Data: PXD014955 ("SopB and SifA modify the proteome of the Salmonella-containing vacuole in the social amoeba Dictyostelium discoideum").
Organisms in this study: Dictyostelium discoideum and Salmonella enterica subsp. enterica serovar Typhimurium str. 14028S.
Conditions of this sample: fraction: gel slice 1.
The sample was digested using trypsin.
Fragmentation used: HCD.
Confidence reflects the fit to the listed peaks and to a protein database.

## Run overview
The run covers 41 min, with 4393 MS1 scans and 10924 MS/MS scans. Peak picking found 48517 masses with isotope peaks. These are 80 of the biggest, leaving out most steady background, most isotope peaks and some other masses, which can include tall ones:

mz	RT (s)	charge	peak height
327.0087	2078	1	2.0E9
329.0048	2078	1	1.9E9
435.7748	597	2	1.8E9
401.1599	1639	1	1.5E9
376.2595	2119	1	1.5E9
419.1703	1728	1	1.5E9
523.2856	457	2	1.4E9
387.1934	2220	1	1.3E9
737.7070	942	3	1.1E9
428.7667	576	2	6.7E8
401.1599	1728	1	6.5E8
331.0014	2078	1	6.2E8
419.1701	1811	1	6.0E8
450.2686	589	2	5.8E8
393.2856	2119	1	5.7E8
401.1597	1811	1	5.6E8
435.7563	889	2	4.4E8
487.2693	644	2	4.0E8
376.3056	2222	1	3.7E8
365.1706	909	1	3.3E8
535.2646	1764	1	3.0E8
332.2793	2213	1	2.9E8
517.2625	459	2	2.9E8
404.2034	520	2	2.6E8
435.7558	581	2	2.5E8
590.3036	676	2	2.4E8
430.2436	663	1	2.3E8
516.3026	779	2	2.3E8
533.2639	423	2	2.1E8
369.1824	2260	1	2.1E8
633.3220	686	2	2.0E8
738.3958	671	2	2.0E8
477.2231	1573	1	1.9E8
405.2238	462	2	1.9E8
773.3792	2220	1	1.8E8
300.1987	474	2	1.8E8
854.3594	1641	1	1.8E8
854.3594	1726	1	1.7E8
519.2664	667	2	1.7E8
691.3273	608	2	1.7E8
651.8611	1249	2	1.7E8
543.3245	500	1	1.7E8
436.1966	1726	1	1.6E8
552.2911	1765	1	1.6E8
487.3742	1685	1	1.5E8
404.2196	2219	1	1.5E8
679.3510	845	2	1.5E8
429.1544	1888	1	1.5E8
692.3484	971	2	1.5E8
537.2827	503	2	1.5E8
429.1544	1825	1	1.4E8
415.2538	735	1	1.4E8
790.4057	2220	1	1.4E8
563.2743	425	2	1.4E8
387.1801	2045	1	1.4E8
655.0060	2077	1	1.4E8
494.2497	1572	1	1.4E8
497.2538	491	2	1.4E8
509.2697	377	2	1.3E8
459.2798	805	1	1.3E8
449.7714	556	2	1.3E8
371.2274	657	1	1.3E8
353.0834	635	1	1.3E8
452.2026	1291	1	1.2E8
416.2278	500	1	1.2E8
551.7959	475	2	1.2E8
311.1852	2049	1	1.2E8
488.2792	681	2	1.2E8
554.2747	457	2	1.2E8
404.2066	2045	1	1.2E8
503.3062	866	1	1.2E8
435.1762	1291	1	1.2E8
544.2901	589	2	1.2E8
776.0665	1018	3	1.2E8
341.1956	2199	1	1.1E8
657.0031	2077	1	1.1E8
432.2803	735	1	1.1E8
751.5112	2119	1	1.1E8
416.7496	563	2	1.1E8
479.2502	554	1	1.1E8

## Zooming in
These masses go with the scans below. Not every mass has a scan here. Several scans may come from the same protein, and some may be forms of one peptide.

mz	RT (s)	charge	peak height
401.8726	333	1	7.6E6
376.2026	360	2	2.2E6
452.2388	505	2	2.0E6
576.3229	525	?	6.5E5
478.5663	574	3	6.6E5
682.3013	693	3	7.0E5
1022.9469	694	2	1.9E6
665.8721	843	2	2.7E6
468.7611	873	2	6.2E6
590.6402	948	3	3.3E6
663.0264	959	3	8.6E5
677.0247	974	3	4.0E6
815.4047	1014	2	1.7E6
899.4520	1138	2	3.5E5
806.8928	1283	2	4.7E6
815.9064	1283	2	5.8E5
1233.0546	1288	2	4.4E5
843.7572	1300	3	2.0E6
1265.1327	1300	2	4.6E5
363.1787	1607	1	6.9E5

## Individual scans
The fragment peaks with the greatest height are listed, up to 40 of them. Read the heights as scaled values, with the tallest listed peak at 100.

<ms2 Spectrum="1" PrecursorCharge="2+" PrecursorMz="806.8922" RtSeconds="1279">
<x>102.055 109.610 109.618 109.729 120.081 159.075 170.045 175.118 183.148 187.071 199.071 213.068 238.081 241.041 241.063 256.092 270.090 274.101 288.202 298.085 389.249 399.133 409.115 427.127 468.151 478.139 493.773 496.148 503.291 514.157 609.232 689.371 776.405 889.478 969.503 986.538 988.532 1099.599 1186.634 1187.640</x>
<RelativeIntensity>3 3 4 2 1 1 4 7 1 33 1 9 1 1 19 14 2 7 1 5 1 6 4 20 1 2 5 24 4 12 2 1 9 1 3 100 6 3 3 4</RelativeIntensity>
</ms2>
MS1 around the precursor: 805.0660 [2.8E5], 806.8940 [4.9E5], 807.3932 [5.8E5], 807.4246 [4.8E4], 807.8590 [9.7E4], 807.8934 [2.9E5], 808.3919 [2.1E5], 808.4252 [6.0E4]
Annotation:
* 175.118 = y1 +R
* 288.202 = y2 +I
* 389.249 = y3 +T
* 503.291 = y4 +N
* 689.371 = y5 +W
* 776.405 = y6 +S
* 889.478 = y7 +L
* 986.538 = y8 +P
* 493.773 = y8 2+
* 241.063 = b2 +C[Pyro-carbamidomethyl]P
* 298.085 = b3 +G
* 427.127 = b4 +E
* 514.157 = b5 +S
* 969.503 = y8-NH3
* 409.115 = b4-H2O
* 496.148 = b5-H2O
* 609.232 = b6-H2O
* 213.068 = a2
* 270.090 = a3
* 399.133 = a4
* 159.075 = int GE-CO
* 187.071 = int GE
* 256.092 = int GES-H2O
* 274.101 = int GES
* 102.055 = E immonium
Top candidate: C[Pyro-carbamidomethyl]PGESIPLSWNTIR
Certainty: leaning
Source protein: EGF-like domain-containing protein (DDB_G0270488, Q55E77), if the peptide is right

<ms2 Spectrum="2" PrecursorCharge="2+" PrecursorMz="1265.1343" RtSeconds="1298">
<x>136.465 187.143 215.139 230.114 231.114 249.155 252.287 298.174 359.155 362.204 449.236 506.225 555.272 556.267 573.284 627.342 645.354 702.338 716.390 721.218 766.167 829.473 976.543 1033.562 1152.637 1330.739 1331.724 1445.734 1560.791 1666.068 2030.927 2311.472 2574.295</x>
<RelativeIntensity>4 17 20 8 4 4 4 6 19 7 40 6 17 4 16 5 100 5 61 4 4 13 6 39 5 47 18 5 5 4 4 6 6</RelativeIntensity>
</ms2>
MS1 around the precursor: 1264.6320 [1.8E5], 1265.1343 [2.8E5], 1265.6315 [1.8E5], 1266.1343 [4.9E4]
Annotation:
* 362.204 = y3 +NTK
* 449.236 = y4 +S
* 645.354 = y6 +PV
* 716.390 = y7 +A
* 829.473 = y8 +I
* 976.543 = y9 +F
* 1033.562 = y10 +G
* 1330.739 = y13 +PSI
* 1560.791 = y15 +DD
* 215.139 = b2 +TI
* 573.284 = b5 +TQE
* 627.342 = y6-H2O
* 298.174 = b3-H2O
* 555.272 = b5-H2O
* 556.267 = b5-NH3
* 702.338 = b6-H2O
* 187.143 = a2
* 230.114 = int TQ
* 359.155 = int TQE
* 506.225 = int TQEF
Top candidate: TITQEFTFDDPSIGFIAPVSNTK selected as M+1
Certainty: confident
Source protein: EGF-like domain-containing protein (DDB_G0270488, Q55E77)

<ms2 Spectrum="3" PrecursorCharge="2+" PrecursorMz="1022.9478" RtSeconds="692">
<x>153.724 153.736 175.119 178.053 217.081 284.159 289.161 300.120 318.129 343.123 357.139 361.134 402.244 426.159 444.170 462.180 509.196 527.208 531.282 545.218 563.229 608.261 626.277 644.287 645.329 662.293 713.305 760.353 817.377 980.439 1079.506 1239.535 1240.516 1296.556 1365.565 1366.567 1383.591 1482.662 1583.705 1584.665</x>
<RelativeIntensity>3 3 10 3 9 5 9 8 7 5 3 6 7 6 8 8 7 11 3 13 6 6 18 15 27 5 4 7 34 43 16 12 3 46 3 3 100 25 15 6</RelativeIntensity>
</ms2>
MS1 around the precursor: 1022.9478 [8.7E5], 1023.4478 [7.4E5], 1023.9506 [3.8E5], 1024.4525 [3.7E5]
Annotation:
* 175.119 = y1 +R
* 289.161 = y2 +N
* 402.244 = y3 +L
* 531.282 = y4 +E
* 645.329 = y5 +N
* 760.353 = y6 +D
* 817.377 = y7 +G
* 980.439 = y8 +Y
* 1079.506 = y9 +V
* 1239.535 = y10 +C[Carbamidomethyl]
* 1296.556 = y11 +G
* 1383.591 = y12 +S
* 1482.662 = y13 +V
* 1583.705 = y14 +T
* 361.134 = b4
* 462.180 = b5 +T
* 563.229 = b6 +T
* 662.293 = b7 +V
* 1366.567 = y12-NH3
* 343.123 = b4-H2O
* 444.170 = b5-H2O
* 545.218 = b6-H2O
* 644.287 = b7-H2O
* 217.081 = int TD
* 300.120 = int TDT-H2O
* 318.129 = int TDT
Top candidate: GSTDTTVSGC[Carbamidomethyl]VYGDNELNR
Certainty: confident
Source protein: EGF-like domain-containing protein (DDB_G0270488, Q55E77)

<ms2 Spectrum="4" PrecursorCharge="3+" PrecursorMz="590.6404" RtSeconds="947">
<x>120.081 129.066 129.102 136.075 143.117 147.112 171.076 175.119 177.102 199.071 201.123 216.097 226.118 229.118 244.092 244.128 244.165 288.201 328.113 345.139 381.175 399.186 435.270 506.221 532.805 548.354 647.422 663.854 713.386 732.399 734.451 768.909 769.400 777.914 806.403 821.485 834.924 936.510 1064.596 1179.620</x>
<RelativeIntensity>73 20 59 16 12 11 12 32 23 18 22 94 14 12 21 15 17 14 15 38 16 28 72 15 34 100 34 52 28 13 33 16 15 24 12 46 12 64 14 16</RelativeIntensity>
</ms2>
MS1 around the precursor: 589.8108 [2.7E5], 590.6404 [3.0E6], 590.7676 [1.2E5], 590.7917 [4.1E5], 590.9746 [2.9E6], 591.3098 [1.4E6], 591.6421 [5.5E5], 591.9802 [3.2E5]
Annotation:
* 175.119 = y1 +R
* 288.201 = y2 +L
* 435.270 = y3 +F
* 548.354 = y4 +I
* 647.422 = y5 +V
* 734.451 = y6 +S
* 821.485 = y7 +S
* 936.510 = y8 +D
* 1064.596 = y9 +K
* 532.805 = y9 2+
* 1179.620 = y10 +D
* 663.854 = y11 2+ +F
* 713.386 = y12 2+ +V
* 777.914 = y13 2+ +E
* 834.924 = y14 2+ +N
* 216.097 = b2 +TN
* 345.139 = b3 +E
* 768.909 = y13-H2O 2+
* 769.400 = y13-NH3 2+
* 199.071 = b2-NH3
* 328.113 = b3-NH3
* 201.123 = int EV-CO
* 229.118 = int EV
* 244.092 = int NE
* 244.128 = int DK
* 506.221 = int FDKD
* 120.081 = F immonium
Top candidate: TNEVFDKDSSVIFLR
Certainty: confident
Source protein: EGF-like domain-containing protein (DDB_G0270488, Q55E77)

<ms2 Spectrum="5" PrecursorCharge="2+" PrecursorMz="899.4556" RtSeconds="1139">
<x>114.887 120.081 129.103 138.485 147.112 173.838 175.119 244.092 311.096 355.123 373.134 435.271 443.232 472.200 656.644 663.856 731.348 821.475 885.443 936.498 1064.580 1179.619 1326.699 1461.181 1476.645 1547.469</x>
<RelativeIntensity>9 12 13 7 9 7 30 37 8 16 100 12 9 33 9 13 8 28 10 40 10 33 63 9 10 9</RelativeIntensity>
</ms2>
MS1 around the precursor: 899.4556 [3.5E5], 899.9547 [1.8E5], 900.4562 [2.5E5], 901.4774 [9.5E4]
Compared with scan 4, this peptide measures about 28.00 Da heavier. Shared peaks include scan 4's y1, y3, y7, y8, y10 and y11 2+. Shifted by that mass: that scan's b2 to 244.092, b3 to 373.134.
Annotation:
* 175.119 = y1 +R
* 435.271 = y3 +FL
* 821.475 = y7
* 936.498 = y8 +D
* 1179.619 = y10 +DK
* 1326.699 = y11 +F
* 663.856 = y11 2+
* 244.092 = b2 +[Formyl]-TN
* 373.134 = b3 +E
* 472.200 = b4 +V
* 355.123 = b3-H2O
* 120.081 = F immonium
Top candidate: [Formyl]-TNEVFDKDSSVIFLR
Certainty: leaning
Runners-up: T[Formyl]NEVFDKDSSVIFLR, doubtful
The peaks do not settle the modification site.
Source protein: EGF-like domain-containing protein (DDB_G0270488, Q55E77)

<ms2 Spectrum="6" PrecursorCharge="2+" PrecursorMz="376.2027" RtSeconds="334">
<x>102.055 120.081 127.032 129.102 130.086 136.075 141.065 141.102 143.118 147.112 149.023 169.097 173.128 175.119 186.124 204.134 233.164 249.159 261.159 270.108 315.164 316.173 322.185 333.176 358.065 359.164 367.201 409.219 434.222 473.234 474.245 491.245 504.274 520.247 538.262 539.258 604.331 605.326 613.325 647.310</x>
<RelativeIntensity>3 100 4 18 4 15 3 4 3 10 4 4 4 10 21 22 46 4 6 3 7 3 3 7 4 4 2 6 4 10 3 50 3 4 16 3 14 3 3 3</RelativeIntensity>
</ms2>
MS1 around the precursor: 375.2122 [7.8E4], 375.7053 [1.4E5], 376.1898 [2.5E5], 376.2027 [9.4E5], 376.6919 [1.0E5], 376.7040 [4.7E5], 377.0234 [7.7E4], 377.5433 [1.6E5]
Annotation:
* 147.112 = y1 +K
* 204.134 = y2 +G
* 333.176 = y3 +E
* 434.222 = y4 +T
* 491.245 = y5 +G
* 604.331 = y6 +L
* 261.159 = b2 +FL
* 129.102 = y1-H2O
* 130.086 = y1-NH3
* 186.124 = y2-H2O
* 315.164 = y3-H2O
* 473.234 = y5-H2O
* 233.164 = a2
* 367.201 = parent-H2O 2+
* 102.055 = E immonium
* 120.081 = F immonium
Top candidate: FLGTEGK
Certainty: confident
Source protein: EGF-like domain-containing protein (DDB_G0270488, Q55E77)

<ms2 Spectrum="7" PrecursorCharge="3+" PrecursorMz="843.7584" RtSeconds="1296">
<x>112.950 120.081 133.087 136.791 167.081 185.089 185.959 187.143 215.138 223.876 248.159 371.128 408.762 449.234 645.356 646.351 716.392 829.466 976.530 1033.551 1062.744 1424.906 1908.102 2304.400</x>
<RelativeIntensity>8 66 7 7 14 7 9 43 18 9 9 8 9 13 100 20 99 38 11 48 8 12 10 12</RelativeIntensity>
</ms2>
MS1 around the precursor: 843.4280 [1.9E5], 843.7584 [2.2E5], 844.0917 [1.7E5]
Annotation:
* 248.159 = y2 +TK
* 449.234 = y4 +SN
* 645.356 = y6 +PV
* 716.392 = y7 +A
* 829.466 = y8 +I
* 976.530 = y9 +F
* 1033.551 = y10 +G
* 215.138 = b2 +TI
* 187.143 = a2
* 167.081 = int PS-H2O
* 185.089 = int PS
* 120.081 = F immonium
Top candidate: TITQEFTFDDPSIGFIAPVSNTK selected as M+1
Certainty: fairly confident
Source protein: EGF-like domain-containing protein (DDB_G0270488, Q55E77)

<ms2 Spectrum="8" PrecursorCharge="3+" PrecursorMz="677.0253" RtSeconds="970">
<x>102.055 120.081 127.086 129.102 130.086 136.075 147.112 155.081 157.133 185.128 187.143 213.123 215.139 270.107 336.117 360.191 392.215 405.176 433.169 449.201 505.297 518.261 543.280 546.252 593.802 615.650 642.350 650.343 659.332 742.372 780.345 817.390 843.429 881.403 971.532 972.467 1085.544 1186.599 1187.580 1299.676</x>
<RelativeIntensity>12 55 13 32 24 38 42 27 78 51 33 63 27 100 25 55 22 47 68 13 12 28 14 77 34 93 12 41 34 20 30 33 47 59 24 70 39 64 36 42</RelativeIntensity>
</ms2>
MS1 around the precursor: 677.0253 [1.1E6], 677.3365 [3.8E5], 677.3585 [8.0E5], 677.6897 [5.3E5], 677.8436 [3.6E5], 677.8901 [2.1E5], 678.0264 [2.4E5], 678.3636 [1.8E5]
Annotation:
* 147.112 = y1 +K
* 392.215 = y4 +SSA
* 505.297 = y5 +I
* 642.350 = y6 +H
* 843.429 = y8 +SN
* 972.467 = y9 +E
* 1085.544 = y10 +I
* 543.280 = y10 2+
* 1186.599 = y11 +T
* 593.802 = y11 2+
* 1299.676 = y12 +I
* 650.343 = y12 2+
* 615.650 = y17 3+
* 185.128 = b2 +IA
* 129.102 = y1-H2O
* 130.086 = y1-NH3
* 157.133 = a2
* 270.107 = int PGD
* 336.117 = int GDY
* 433.169 = int PGDY
* 449.201 = int GDYI
* 546.252 = int PGDYI
* 659.332 = int PGDYII
* 102.055 = E immonium
* 136.075 = Y immonium
Top candidate: IAPGDYIITIESNHISSAK
Certainty: confident
Source protein: EGF-like domain-containing protein (DDB_G0270488, Q55E77)

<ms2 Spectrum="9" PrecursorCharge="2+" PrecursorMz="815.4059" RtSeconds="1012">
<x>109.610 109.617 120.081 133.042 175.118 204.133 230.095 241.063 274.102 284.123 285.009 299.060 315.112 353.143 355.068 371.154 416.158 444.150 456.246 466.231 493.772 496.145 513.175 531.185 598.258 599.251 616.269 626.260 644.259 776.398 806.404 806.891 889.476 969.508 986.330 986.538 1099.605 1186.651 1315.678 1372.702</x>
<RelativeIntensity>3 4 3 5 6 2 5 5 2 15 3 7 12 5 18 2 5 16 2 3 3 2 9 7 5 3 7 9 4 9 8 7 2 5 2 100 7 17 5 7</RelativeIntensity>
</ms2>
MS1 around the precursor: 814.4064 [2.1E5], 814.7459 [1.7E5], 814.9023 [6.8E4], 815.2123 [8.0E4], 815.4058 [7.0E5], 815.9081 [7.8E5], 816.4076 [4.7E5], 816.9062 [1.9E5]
Annotation:
* 175.118 = y1 +R
* 776.398 = y6
* 889.476 = y7 +L
* 986.538 = y8 +P
* 493.772 = y8 2+
* 1099.605 = y9 +I
* 1186.651 = y10 +S
* 1315.678 = y11 +E
* 1372.702 = y12 +G
* 315.112 = b3 +C[Carbamidomethyl]PG
* 444.150 = b4 +E
* 531.185 = b5 +S
* 644.259 = b6 +I
* 969.508 = y8-NH3
* 513.175 = b5-H2O
* 626.260 = b6-H2O
* 133.042 = a1
* 230.095 = a2
* 416.158 = a4
* 616.269 = a6
* 806.404 = parent-H2O 2+
* 806.891 = parent-NH3 2+
* 274.102 = int GES
* 284.123 = int PGE
* 371.154 = int PGES
Top candidate: C[Carbamidomethyl]PGESIPLSWNTIR
Certainty: confident
Source protein: EGF-like domain-containing protein (DDB_G0270488, Q55E77)

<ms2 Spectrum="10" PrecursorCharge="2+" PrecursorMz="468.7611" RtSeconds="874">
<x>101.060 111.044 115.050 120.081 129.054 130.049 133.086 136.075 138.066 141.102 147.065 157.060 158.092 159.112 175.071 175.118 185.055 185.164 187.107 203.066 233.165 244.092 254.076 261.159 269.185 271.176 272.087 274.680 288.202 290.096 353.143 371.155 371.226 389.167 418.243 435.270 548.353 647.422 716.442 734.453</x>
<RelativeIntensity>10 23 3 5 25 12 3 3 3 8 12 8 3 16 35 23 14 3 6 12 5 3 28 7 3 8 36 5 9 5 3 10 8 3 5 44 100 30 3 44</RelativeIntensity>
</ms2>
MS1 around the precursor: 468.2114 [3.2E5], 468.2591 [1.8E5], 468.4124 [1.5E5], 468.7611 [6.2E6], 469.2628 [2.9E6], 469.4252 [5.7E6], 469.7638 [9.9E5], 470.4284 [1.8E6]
Relative to scan 4, this peptide measures about 833.39 Da lighter. The peaks in common include that scan's y1, y2, y3, y4, y5 and y6.
Annotation:
* 175.118 = y1 +R
* 288.202 = y2 +L
* 435.270 = y3 +F
* 548.353 = y4 +I
* 274.680 = y4 2+
* 647.422 = y5 +V
* 734.453 = y6 +S
* 203.066 = b2 +DS
* 290.096 = b3 +S
* 389.167 = b4 +V
* 158.092 = y1-NH3
* 271.176 = y2-NH3
* 418.243 = y3-NH3
* 716.442 = y6-H2O
* 185.055 = b2-H2O
* 272.087 = b3-H2O
* 371.155 = b4-H2O
* 175.071 = a2
* 159.112 = int SV-CO
* 187.107 = int SV
* 233.165 = int IF-CO
* 261.159 = int IF
* 120.081 = F immonium
Top candidate: DSSVIFLR
Certainty: confident
Source protein: EGF-like domain-containing protein (DDB_G0270488, Q55E77)

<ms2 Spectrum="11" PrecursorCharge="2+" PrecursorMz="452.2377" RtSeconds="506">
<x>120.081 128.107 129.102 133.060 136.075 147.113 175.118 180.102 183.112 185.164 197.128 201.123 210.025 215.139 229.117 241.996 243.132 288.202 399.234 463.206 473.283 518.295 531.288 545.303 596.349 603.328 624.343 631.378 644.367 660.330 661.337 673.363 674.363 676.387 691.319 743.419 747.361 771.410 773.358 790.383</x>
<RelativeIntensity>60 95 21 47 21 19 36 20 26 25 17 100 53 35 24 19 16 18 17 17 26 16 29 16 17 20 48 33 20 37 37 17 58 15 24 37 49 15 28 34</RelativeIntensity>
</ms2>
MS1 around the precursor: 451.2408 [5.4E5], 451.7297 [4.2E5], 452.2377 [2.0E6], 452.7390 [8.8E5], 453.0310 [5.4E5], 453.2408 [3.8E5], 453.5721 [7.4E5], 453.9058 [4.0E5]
Annotation:
* 133.060 = y1 +N
* 661.337 = y5
* 790.383 = y6 +E
* 243.132 = b2 +IE
* 399.234 = b3 +R
* 624.343 = b5 +PQ
* 771.410 = b6 +F
* 773.358 = y6-NH3
* 215.139 = a2
* 596.349 = a5
* 743.419 = a6
* 120.081 = F immonium
Top candidate: IERPQFN
Certainty: fairly confident
Source protein: EGF-like domain-containing protein (DDB_G0270488, Q55E77)

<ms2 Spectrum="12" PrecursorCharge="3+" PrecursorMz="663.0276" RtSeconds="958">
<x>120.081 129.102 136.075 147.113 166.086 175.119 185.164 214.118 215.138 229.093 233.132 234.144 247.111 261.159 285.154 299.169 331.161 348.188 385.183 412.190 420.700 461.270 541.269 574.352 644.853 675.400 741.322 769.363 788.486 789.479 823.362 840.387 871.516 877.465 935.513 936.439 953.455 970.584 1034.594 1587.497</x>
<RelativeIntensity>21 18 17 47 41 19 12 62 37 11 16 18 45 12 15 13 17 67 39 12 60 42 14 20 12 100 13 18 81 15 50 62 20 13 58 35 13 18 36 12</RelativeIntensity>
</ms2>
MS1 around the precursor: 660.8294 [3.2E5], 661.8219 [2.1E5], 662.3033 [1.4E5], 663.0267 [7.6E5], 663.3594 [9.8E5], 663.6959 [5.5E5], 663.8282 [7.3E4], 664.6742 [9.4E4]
Annotation:
* 147.113 = y1 +K
* 234.144 = y2 +S
* 348.188 = y3 +N
* 461.270 = y4 +I
* 574.352 = y5 +L
* 675.400 = y6 +T
* 788.486 = y7 +I
* 935.513 = y8 +M[Oxidation]
* 1034.594 = y9 +V
* 214.118 = b2 +VN
* 285.154 = b3 +A
* 541.269 = b5 +QQ
* 769.363 = b7 +NN
* 840.387 = b8 +A
* 129.102 = y1-H2O
* 331.161 = y3-NH3
* 166.086 = y3-NH3 2+
* 871.516 = y8-CH4SO
* 970.584 = y9-CH4SO
* 823.362 = b8-NH3
* 936.439 = b9-NH3
* 215.138 = int IT
* 229.093 = int NN
* 247.111 = int VM[Oxidation]
* 299.169 = int NAI
Top candidate: VNAQQNNAIVM[Oxidation]ITLINSK
Certainty: confident
Source protein: EGF-like domain-containing protein (DDB_G0270488, Q55E77)

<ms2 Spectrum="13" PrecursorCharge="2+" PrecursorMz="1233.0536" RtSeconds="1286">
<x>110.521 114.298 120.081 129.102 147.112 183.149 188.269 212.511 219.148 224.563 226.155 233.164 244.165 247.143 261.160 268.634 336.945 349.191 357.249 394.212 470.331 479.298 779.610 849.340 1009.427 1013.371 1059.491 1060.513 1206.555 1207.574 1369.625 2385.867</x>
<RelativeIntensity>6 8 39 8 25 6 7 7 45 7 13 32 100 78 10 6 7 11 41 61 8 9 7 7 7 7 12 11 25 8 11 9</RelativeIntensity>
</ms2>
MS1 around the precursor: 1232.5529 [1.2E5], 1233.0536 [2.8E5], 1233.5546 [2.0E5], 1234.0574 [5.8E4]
Annotation:
* 147.112 = y1 +K
* 244.165 = y2 +P
* 357.249 = y3 +L
* 470.331 = y4 +I
* 247.143 = b2 +FV
* 394.212 = b3 +F
* 129.102 = y1-H2O
* 226.155 = y2-H2O
* 219.148 = a2
* 233.164 = int FI-CO
* 261.160 = int FI
* 120.081 = F immonium
Top candidate: FVFINDDEDYFNC[Carbamidomethyl]EGEILPK selected as M+1
Certainty: leaning
Runners-up: FVFINDDEDYFN[Deamidated]C[Carbamidomethyl]EGEILPK, doubtful
Either deamidation, or the instrument picked a heavier isotope.
Source protein: EGF-like domain-containing protein (DDB_G0270488, Q55E77)

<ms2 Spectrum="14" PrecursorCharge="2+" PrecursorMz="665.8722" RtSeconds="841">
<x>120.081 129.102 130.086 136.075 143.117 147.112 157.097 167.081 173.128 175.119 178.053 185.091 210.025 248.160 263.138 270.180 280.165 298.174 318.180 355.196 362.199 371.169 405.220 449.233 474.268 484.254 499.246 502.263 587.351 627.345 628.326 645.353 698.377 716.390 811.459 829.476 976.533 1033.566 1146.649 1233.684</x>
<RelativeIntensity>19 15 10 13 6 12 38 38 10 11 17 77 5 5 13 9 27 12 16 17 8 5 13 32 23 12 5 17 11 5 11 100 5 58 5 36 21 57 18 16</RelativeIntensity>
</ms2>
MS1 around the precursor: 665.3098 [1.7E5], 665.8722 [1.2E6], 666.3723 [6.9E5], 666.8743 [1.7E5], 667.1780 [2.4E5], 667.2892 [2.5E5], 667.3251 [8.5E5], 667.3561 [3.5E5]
Annotation:
* 147.112 = y1 +K
* 248.160 = y2 +T
* 362.199 = y3 +N
* 449.233 = y4 +S
* 645.353 = y6 +PV
* 716.390 = y7 +A
* 829.476 = y8 +I
* 976.533 = y9 +F
* 1033.566 = y10 +G
* 1146.649 = y11 +I
* 1233.684 = y12 +S
* 185.091 = b2 +PS
* 298.174 = b3 +I
* 355.196 = b4 +G
* 502.263 = b5 +F
* 129.102 = y1-H2O
* 130.086 = y1-NH3
* 627.345 = y6-H2O
* 628.326 = y6-NH3
* 698.377 = y7-H2O
* 811.459 = y8-H2O
* 167.081 = b2-H2O
* 280.165 = b3-H2O
* 484.254 = b5-H2O
* 157.097 = a2
* 270.180 = a3
* 474.268 = a5
* 318.180 = int IGF
* 499.246 = int PVSNT
* 120.081 = F immonium
Top candidate: PSIGFIAPVSNTK
Certainty: confident
Source protein: EGF-like domain-containing protein (DDB_G0270488, Q55E77)

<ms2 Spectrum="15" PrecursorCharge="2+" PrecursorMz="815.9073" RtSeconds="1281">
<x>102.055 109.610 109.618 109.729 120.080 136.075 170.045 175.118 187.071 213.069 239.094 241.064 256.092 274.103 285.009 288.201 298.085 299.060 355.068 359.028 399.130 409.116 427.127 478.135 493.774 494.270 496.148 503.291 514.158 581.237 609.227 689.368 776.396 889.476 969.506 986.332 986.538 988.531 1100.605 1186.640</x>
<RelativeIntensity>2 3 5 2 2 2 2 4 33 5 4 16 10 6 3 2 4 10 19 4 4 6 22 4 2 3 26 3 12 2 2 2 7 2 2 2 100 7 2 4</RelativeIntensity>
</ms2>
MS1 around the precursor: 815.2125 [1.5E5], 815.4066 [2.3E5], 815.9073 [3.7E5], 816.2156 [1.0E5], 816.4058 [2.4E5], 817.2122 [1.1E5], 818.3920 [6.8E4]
Annotation:
* 175.118 = y1 +R
* 288.201 = y2 +I
* 503.291 = y4 +NT
* 689.368 = y5 +W
* 776.396 = y6 +S
* 889.476 = y7 +L
* 986.538 = y8 +P
* 493.774 = y8 2+
* 1186.640 = y10 +SI
* 969.506 = y8-NH3
* 256.092 = int GES-H2O
* 274.103 = int GES
* 102.055 = E immonium
Top candidate: C[Carbamidomethyl]PGESIPLSWNTIR selected as M+1
Certainty: confident
Source protein: EGF-like domain-containing protein (DDB_G0270488, Q55E77)

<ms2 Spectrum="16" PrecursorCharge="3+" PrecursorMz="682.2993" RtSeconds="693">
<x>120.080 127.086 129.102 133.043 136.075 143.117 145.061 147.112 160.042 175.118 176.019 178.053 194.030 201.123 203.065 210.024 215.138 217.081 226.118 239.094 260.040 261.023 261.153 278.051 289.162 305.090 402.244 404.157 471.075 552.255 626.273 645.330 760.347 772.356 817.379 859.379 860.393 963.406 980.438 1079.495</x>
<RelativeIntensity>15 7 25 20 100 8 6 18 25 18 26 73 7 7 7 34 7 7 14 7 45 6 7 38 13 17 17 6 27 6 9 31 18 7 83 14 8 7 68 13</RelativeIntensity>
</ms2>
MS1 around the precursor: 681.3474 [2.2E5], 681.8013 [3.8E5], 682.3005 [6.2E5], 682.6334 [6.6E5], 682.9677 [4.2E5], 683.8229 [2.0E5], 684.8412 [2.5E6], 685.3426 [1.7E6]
The same neutral mass as scan 3, in a different charge state and at about the same time. Shared peaks include scan 3's y1, y2, y3, y5, y6, y7 and y8.
Annotation:
* 175.118 = y1 +R
* 289.162 = y2 +N
* 402.244 = y3 +L
* 645.330 = y5 +NE
* 760.347 = y6 +D
* 817.379 = y7 +G
* 980.438 = y8 +Y
* 145.061 = b2 +GS
* 963.406 = y8-NH3
* 201.123 = int TV
* 217.081 = int TD
* 305.090 = int SGC[Carbamidomethyl]
* 404.157 = int VSGC[Carbamidomethyl]
* 133.043 = C(cam) immonium
* 136.075 = Y immonium
Top candidate: GSTDTTVSGC[Carbamidomethyl]VYGDNELNR
Certainty: confident
Source protein: EGF-like domain-containing protein (DDB_G0270488, Q55E77)

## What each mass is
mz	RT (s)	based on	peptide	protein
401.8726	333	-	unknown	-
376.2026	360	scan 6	FLGTEGK	EGF-like domain-containing protein (Q55E77)
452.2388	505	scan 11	IERPQFN	EGF-like domain-containing protein (Q55E77)
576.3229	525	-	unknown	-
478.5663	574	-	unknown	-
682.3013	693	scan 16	GSTDTTVSGC[Carbamidomethyl]VYGDNELNR	EGF-like domain-containing protein (Q55E77)
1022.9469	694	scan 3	GSTDTTVSGC[Carbamidomethyl]VYGDNELNR	EGF-like domain-containing protein (Q55E77)
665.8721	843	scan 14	PSIGFIAPVSNTK	EGF-like domain-containing protein (Q55E77)
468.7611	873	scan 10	DSSVIFLR	EGF-like domain-containing protein (Q55E77)
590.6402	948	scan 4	TNEVFDKDSSVIFLR	EGF-like domain-containing protein (Q55E77)
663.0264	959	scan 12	VNAQQNNAIVM[Oxidation]ITLINSK	EGF-like domain-containing protein (Q55E77)
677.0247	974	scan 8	IAPGDYIITIESNHISSAK	EGF-like domain-containing protein (Q55E77)
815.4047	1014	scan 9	C[Carbamidomethyl]PGESIPLSWNTIR	EGF-like domain-containing protein (Q55E77)
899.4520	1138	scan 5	[Formyl]-TNEVFDKDSSVIFLR (site uncertain)	EGF-like domain-containing protein (Q55E77)
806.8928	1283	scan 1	C[Pyro-carbamidomethyl]PGESIPLSWNTIR (uncertain)	EGF-like domain-containing protein (Q55E77), if the peptide is right
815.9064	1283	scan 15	C[Carbamidomethyl]PGESIPLSWNTIR selected as M+1	EGF-like domain-containing protein (Q55E77)
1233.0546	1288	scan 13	FVFINDDEDYFNC[Carbamidomethyl]EGEILPK selected as M+1 (uncertain)	EGF-like domain-containing protein (Q55E77)
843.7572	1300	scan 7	TITQEFTFDDPSIGFIAPVSNTK selected as M+1	EGF-like domain-containing protein (Q55E77)
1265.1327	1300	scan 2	TITQEFTFDDPSIGFIAPVSNTK selected as M+1	EGF-like domain-containing protein (Q55E77)
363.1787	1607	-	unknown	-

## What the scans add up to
- Scans 2, 3, 4, 5, 6, 7, 8, 9, 10, 11, 12, 13, 14, 15 and 16: 11 peptides of EGF-like domain-containing protein (DDB_G0270488, Q55E77). These scans cover residues 1880-1902, 1955-1973, 2011-2030, 2070-2121, 2255-2261 and 2287-2307 of its 3534 residues. Scan 1 may belong here too.